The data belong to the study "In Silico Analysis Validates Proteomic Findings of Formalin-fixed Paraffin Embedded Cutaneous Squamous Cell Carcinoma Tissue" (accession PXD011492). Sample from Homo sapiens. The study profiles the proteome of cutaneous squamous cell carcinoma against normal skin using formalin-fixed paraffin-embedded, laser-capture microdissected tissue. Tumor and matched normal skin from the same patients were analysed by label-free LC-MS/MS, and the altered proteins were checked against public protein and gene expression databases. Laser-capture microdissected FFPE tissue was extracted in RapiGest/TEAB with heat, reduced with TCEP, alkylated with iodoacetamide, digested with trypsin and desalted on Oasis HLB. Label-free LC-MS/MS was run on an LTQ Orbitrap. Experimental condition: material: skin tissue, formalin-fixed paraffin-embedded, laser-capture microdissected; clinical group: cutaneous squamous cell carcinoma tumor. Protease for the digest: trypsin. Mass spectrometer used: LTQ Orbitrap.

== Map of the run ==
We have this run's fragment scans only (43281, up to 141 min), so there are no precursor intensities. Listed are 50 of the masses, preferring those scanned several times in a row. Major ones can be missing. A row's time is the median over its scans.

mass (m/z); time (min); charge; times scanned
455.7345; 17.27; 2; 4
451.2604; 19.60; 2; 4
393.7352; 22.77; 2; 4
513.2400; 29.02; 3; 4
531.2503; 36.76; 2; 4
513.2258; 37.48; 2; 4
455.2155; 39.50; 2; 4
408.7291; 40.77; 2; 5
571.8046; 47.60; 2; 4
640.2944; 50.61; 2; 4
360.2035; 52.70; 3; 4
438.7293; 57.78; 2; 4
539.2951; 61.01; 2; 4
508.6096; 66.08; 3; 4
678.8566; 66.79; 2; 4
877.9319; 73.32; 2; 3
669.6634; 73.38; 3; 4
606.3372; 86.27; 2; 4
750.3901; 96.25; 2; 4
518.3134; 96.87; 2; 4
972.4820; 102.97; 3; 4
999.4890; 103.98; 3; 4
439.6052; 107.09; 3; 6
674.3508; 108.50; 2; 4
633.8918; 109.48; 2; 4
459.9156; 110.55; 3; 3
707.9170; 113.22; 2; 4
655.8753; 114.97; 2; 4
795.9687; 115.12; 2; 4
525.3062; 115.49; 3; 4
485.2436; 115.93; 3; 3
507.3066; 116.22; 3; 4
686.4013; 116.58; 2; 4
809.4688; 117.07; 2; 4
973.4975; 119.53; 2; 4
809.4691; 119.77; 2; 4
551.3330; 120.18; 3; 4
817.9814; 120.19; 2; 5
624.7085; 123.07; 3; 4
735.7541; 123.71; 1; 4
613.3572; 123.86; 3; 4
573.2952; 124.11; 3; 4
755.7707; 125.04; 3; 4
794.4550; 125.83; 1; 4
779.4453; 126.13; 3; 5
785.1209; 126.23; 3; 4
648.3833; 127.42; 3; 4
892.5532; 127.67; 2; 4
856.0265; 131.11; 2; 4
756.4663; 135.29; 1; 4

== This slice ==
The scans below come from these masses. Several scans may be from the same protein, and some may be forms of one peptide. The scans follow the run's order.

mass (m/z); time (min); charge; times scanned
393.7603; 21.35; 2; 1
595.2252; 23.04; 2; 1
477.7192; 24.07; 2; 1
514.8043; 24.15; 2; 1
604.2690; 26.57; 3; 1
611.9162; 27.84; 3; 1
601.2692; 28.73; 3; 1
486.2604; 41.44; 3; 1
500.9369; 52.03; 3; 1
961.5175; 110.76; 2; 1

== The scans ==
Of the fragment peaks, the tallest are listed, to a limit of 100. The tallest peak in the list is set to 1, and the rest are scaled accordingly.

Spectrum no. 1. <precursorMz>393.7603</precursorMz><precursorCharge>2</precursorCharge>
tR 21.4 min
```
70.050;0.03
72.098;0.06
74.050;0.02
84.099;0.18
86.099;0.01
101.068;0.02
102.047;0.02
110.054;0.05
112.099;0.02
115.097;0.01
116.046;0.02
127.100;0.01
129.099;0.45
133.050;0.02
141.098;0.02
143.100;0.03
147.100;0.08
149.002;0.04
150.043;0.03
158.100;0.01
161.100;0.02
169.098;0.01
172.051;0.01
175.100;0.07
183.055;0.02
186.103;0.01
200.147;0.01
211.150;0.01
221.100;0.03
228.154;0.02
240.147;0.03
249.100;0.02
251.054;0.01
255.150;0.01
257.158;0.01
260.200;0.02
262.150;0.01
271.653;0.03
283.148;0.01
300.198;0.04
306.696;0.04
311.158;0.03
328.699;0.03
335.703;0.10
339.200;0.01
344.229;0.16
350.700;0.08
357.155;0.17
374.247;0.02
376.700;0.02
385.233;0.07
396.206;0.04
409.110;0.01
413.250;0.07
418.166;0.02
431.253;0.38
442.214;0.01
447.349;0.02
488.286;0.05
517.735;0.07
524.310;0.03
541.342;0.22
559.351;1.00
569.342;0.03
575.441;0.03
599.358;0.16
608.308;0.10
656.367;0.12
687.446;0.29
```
Marked peaks: 260.200 (y2 +LK), 374.247 (y3 +N), 431.253 (y4 +G), 559.351 (y5 +K), 687.446 (y6 +K), 344.229 (y6(2+)), 413.250 (y4-H2O), 86.099 (Imm-L/I)
Interpretation: VKKGNLK
Chance of being right: 95%
Protein: Large ribosomal subunit protein eL6 (RPL6, Q02878)

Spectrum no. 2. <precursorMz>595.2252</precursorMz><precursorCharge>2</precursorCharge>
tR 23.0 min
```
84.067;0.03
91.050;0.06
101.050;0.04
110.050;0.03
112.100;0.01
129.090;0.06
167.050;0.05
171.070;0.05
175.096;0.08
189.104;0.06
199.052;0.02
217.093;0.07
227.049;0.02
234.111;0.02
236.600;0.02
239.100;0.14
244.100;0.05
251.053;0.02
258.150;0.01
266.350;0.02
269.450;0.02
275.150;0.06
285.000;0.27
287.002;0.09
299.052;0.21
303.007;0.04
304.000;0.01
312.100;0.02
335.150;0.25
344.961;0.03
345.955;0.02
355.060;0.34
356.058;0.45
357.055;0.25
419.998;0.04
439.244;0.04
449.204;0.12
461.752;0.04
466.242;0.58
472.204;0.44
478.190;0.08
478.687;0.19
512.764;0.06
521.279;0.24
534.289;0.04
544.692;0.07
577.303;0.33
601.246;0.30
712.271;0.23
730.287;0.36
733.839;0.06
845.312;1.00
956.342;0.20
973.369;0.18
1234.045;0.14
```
Marked peaks: 335.150 (y2 +C[+57.0215]R), 472.204 (y3 +H), 601.246 (y4 +E), 730.287 (y5 +E), 845.312 (y6 +D), 973.369 (y7 +Q), 712.271 (y5-H2O), 956.342 (y7-NH3)
Interpretation: TDQDEEHC[+57.0215]R
Chance of being right: 99%
Protein: Proteasomal ubiquitin receptor ADRM1 (ADRM1, Q16186)

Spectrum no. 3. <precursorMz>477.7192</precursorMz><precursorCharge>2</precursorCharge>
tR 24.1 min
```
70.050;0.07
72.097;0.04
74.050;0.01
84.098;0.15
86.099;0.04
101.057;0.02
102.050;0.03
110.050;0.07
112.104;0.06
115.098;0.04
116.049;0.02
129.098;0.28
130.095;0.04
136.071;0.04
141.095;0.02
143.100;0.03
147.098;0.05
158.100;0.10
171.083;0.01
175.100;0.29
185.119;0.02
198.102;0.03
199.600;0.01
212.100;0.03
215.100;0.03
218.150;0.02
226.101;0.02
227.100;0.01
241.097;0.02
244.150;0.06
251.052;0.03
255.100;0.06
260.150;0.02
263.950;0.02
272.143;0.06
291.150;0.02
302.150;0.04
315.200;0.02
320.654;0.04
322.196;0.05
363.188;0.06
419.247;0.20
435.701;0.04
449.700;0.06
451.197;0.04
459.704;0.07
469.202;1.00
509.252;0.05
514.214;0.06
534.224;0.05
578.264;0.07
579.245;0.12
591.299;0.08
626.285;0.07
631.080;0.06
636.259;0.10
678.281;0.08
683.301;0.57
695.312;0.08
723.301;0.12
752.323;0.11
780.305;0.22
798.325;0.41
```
Marked peaks: 626.285 (y6), 683.301 (y7 +G), 798.325 (y8 +D), 579.245 (b5), 636.259 (b6 +G), 723.301 (b7 +S), 780.305 (b8 +G), 752.323 (a8), 469.202 (precursor-NH3(2+)), 136.071 (Imm-Y)
Interpretation: RDGSYGSGR
Chance of being right: 99%
Protein: Serine/arginine-rich splicing factor 4 (SRSF4, Q08170)

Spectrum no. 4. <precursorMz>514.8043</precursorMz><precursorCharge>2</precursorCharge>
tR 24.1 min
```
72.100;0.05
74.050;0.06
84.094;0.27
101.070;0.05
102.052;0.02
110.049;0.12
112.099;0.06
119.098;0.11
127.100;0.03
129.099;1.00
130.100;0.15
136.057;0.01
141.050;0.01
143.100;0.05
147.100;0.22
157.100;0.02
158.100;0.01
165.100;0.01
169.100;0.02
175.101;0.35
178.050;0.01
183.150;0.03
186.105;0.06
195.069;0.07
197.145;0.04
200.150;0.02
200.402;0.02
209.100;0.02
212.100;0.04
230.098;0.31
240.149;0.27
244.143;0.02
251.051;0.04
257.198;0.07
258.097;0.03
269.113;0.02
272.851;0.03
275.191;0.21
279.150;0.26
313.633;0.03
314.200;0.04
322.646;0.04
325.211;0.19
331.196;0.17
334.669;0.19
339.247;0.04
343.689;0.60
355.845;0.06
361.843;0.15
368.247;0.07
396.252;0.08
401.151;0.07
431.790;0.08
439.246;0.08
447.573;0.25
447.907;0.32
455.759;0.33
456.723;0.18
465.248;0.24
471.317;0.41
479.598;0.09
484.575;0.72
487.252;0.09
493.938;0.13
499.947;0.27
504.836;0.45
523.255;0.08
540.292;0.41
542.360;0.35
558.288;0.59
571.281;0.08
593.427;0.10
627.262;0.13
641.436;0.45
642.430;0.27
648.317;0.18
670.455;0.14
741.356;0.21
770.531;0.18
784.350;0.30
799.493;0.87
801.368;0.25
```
Marked peaks: 471.317 (y4), 542.360 (y5 +A), 670.455 (y6 +K), 799.493 (y7 +E), 487.252 (b4), 558.288 (b5 +A), 129.099 (y1-H2O), 455.759 (y8-NH3(2+)), 212.100 (b2-H2O), 101.070 (Imm-Q)
Interpretation: TQEKAPVKK
Chance of being right: 90%
Protein: Myeloid cell nuclear differentiation antigen (MNDA, P41218)

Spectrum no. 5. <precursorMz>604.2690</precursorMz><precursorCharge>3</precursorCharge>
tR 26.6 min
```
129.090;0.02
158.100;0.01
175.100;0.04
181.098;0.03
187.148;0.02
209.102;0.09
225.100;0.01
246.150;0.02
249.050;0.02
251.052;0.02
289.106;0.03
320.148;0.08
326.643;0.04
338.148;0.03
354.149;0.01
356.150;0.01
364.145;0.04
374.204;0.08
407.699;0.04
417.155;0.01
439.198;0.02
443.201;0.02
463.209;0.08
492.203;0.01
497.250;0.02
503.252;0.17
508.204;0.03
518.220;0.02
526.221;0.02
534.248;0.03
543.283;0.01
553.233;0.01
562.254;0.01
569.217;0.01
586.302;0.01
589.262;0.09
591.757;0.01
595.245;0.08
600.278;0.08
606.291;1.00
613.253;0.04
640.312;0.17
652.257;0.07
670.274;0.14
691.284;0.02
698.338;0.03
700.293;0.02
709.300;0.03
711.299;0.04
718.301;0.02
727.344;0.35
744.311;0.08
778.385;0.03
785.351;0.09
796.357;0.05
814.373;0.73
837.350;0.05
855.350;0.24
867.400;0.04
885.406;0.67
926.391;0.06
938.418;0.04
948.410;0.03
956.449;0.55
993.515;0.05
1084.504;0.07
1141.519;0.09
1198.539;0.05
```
Marked peaks: 246.150 (y2 +AR), 503.252 (y4 +EQ), 640.312 (y5 +H), 727.344 (y6 +S), 814.373 (y7 +S), 885.406 (y8 +A), 443.201 (y8(2+)), 956.449 (y9 +A), 1084.504 (y10 +Q), 1141.519 (y11 +G), 1198.539 (y12 +G), 209.102 (b2 +HA), 338.148 (b3 +E), 526.221 (b5 +TS), 613.253 (b6 +S), 670.274 (b7 +G), 364.145 (b8(2+) +G), 855.350 (b9 +Q), 926.391 (b10 +A), 796.357 (y7-H2O), 867.400 (y8-H2O), 534.248 (y10-NH3(2+)), 562.254 (y11-H2O(2+)), 508.204 (b5-H2O), 595.245 (b6-H2O), 652.257 (b7-H2O), 837.350 (b9-H2O)
Interpretation: HAETSSGGQAASSHEQAR
Chance of being right: 99%
Protein: Filaggrin (FLG, P20930)

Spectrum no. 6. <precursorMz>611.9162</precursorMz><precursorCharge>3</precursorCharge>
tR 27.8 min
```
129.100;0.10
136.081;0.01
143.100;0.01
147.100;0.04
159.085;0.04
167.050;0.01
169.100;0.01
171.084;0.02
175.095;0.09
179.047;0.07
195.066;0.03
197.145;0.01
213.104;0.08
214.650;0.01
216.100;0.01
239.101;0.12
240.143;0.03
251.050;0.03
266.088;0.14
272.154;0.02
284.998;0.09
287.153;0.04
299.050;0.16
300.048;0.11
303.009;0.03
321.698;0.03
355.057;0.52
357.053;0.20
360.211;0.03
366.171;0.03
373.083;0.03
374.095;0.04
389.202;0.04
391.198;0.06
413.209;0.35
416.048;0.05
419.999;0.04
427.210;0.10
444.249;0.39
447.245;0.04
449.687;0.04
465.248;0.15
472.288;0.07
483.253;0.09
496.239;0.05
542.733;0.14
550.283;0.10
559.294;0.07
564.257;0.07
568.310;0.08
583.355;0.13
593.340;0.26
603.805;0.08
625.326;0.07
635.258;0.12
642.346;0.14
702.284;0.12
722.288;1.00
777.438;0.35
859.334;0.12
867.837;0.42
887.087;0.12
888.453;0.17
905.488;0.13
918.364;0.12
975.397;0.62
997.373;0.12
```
Marked peaks: 391.198 (y3 +SER), 635.258 (y5 +ED), 722.288 (y6 +S), 702.284 (y12(2+)), 867.837 (y15(2+) +SQ[+0.9840]D), 918.364 (b8), 975.397 (b9 +G), 449.687 (y8-H2O(2+)), 859.334 (y15-NH3(2+)), 169.100 (b2-H2O)
Interpretation: VSQ[+0.9840]DRDSEGHSEDSER
Chance of being right: 80%
Protein: Filaggrin (FLG, P20930), if the peptide is right

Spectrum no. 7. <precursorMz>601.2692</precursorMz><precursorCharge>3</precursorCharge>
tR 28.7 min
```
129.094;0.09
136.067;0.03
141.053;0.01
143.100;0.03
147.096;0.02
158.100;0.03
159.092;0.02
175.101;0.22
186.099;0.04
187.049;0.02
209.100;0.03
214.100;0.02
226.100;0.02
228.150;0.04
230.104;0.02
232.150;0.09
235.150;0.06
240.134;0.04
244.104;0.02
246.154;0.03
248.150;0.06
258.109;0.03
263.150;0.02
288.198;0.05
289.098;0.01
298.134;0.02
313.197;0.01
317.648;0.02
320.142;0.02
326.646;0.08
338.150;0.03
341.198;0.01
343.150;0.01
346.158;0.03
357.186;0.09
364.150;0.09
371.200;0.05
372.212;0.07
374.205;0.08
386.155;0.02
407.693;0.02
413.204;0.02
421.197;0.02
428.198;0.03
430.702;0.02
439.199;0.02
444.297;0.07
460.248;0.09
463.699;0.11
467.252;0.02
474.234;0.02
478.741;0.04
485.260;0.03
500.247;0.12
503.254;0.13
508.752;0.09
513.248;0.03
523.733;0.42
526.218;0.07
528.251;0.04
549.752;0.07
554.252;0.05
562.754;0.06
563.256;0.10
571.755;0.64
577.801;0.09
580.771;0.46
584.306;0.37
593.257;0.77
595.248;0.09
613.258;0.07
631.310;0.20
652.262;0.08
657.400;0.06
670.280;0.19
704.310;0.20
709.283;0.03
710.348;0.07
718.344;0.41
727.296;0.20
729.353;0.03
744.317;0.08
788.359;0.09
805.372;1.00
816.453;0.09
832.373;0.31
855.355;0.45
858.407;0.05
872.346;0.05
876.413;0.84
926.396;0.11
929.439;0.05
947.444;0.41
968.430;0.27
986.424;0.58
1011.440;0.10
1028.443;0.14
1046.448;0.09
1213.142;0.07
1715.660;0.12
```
Marked peaks: 246.154 (y2 +AR), 503.254 (y4 +EQ), 631.310 (y5 +Q), 718.344 (y6 +S), 805.372 (y7 +S), 876.413 (y8 +A), 947.444 (y9 +A), 474.234 (y9(2+)), 209.100 (b2 +HA), 338.150 (b3 +E), 439.199 (b4 +T), 526.218 (b5 +S), 613.258 (b6 +S), 670.280 (b7 +G), 727.296 (b8 +G), 364.150 (b8(2+)), 855.355 (b9 +Q), 926.396 (b10 +A), 463.699 (b10(2+)), 357.186 (y3-NH3), 788.359 (y7-NH3), 858.407 (y8-H2O), 929.439 (y9-H2O), 595.248 (b6-H2O), 652.262 (b7-H2O), 709.283 (b8-H2O), 258.109 (internal-QE)
Interpretation: HAETSSGGQAASSQEQAR
Chance of being right: 99%
Protein: Filaggrin (FLG, P20930)

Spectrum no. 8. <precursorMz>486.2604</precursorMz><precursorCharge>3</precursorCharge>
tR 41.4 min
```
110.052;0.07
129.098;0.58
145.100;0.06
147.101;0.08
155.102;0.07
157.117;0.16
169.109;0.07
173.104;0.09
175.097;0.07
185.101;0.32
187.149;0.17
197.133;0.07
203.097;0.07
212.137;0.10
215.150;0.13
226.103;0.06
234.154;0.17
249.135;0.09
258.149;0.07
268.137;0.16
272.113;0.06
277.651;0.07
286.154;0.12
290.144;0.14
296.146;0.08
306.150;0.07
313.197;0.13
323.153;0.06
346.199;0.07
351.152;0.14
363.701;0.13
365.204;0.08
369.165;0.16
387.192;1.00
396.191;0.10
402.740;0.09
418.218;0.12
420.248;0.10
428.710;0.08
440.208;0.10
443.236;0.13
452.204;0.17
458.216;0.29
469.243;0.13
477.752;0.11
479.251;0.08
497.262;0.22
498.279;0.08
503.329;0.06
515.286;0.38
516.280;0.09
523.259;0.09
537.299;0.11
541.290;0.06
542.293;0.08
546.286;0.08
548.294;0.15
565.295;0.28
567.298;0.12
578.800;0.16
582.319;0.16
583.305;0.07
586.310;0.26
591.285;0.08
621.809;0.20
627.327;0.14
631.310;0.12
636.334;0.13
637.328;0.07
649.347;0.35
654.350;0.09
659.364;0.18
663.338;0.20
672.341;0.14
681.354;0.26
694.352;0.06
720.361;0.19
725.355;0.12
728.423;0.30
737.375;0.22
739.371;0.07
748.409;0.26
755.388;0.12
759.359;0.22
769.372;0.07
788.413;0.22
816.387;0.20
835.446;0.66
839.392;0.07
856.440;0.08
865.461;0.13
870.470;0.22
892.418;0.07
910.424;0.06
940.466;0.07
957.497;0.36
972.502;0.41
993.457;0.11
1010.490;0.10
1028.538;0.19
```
Marked peaks: 548.294 (y6), 649.347 (y7 +T), 748.409 (y8 +V), 835.446 (y9 +S), 418.218 (y9(2+)), 972.502 (y10 +H), 586.310 (y12(2+) +AQ), 621.809 (y13(2+) +A), 672.341 (y14(2+) +T), 477.752 (y10-H2O(2+)), 663.338 (y14-H2O(2+))
Interpretation: ITAAQHSVTGSAVSK
Chance of being right: 85%
Protein: Phosphatidylinositol-binding clathrin assembly protein (PICALM, Q13492)

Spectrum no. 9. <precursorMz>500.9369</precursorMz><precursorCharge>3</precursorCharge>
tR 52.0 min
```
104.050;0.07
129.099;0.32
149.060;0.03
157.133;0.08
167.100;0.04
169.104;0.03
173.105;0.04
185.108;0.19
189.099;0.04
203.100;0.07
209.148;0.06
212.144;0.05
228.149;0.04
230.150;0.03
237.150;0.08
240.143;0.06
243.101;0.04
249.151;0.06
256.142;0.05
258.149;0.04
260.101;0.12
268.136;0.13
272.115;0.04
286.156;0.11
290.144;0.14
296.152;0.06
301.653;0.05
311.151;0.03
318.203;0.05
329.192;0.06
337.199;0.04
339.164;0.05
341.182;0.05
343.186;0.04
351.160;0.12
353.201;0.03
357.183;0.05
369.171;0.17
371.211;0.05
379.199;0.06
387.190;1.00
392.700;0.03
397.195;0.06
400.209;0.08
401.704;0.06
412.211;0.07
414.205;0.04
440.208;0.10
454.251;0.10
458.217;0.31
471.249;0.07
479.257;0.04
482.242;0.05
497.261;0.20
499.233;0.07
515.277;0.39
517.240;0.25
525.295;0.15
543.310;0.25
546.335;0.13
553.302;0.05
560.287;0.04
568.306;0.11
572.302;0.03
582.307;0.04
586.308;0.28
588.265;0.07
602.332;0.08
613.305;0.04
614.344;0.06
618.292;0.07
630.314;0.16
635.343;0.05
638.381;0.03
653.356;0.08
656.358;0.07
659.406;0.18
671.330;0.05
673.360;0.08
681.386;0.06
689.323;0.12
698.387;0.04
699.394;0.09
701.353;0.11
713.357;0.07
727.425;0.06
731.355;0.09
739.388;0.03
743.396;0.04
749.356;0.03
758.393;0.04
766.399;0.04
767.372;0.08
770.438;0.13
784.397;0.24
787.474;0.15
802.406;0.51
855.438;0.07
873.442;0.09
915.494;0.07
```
Marked peaks: 602.332 (y5), 731.355 (y6 +E), 802.406 (y7 +A), 401.704 (y7(2+)), 873.442 (y8 +A), 258.149 (b3 +SVA), 770.438 (b8), 713.357 (y6-H2O), 357.183 (y6-H2O(2+)), 784.397 (y7-H2O), 392.700 (y7-H2O(2+)), 855.438 (y8-H2O), 698.387 (y13-H2O(2+)), 230.150 (a3)
Interpretation: SVARTIAAELAENR
Chance of being right: 40%
Protein: Myb/SANT-like DNA-binding domain-containing protein 7 (MSANTD7, A0A1W2PQ72), if the peptide is right

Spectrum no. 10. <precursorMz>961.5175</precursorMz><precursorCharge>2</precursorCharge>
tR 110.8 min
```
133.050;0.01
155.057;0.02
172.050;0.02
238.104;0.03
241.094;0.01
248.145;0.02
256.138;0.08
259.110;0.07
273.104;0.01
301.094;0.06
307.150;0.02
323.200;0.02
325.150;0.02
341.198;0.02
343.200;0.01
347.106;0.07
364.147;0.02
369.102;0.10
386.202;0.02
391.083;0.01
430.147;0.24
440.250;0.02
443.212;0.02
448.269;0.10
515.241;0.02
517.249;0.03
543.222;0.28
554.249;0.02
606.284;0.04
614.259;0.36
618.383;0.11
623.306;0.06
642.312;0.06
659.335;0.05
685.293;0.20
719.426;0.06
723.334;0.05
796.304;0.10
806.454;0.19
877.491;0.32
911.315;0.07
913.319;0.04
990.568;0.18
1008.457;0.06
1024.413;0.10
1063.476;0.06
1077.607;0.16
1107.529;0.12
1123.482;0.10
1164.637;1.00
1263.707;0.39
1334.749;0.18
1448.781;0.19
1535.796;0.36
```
Marked peaks: 448.269 (y4), 618.383 (y6 +GL), 719.426 (y7 +T), 806.454 (y8 +S), 877.491 (y9 +A), 990.568 (y10 +L), 1077.607 (y11 +S), 1164.637 (y12 +S), 1263.707 (y13 +V), 1334.749 (y14 +A), 1448.781 (y15 +N), 1535.796 (y16 +S), 659.335 (b7), 642.312 (b7-NH3), 386.202 (internal-LSNA)
Interpretation: ATTLSNAVSSLASTGLSLTK
Chance of being right: 99%
Protein: Phosphatidylinositol-binding clathrin assembly protein (PICALM, Q13492)

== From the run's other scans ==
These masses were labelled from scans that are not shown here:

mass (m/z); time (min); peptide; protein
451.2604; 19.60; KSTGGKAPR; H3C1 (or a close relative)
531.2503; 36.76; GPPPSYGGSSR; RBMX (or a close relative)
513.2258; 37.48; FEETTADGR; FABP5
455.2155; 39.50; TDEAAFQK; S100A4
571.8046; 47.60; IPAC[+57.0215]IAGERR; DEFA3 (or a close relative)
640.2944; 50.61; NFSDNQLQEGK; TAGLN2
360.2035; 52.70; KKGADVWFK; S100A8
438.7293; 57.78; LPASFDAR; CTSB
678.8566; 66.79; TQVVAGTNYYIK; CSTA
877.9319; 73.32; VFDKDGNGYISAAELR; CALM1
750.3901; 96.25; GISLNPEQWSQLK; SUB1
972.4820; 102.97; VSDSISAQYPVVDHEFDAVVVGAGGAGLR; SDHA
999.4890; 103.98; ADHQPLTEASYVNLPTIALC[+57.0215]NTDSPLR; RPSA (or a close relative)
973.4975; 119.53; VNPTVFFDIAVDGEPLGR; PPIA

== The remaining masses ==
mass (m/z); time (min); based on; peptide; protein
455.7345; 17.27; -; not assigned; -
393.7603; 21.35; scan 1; VKKGNLK; RPL6
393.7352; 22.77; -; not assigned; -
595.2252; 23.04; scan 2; TDQDEEHC[+57.0215]R; ADRM1
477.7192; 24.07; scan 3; RDGSYGSGR; SRSF4
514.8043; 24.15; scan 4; TQEKAPVKK; MNDA
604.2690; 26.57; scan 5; HAETSSGGQAASSHEQAR; FLG
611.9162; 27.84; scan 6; VSQ[+0.9840]DRDSEGHSEDSER (uncertain); FLG, if the peptide is right
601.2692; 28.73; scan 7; HAETSSGGQAASSQEQAR; FLG
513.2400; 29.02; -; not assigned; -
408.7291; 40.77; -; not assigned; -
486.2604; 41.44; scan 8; ITAAQHSVTGSAVSK; PICALM
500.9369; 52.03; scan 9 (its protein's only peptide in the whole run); SVARTIAAELAENR (only a guess); MSANTD7, if the peptide is right (rests on one peptide)
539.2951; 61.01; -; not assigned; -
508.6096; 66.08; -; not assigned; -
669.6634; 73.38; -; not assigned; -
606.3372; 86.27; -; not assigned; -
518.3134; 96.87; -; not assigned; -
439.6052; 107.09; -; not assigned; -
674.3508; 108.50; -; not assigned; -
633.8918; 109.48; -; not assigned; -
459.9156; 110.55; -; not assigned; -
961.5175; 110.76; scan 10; ATTLSNAVSSLASTGLSLTK; PICALM
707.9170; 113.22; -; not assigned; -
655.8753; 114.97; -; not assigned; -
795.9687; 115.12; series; likely an ethoxylated polymer, one of a series with steps of C2H4O; -
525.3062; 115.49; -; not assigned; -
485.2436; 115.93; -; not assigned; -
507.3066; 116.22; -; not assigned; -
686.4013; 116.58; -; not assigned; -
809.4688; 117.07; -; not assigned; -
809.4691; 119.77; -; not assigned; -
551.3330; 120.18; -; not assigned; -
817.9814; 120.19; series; likely an ethoxylated polymer, one of a series with steps of C2H4O; -
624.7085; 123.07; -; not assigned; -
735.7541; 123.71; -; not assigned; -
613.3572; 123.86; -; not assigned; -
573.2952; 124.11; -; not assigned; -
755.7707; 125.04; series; likely an ethoxylated polymer, one of a series with steps of C2H4O; -
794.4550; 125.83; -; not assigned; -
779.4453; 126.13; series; likely an ethoxylated polymer, one of a series with steps of C2H4O; -
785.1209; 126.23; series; likely an ethoxylated polymer, one of a series with steps of C2H4O; -
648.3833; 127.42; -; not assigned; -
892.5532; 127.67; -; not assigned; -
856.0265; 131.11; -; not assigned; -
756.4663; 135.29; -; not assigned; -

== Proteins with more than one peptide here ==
- Scans 5 and 7: 2 peptides of Filaggrin (FLG, P20930). These scans cover residues 1009-1026 and 1657-1674 of its 4061 residues. Scan 6 may belong here too.
- Scans 8 and 10: 2 peptides of Phosphatidylinositol-binding clathrin assembly protein (PICALM, Q13492). These scans cover residues 10-24 and 299-318 of its 652 residues.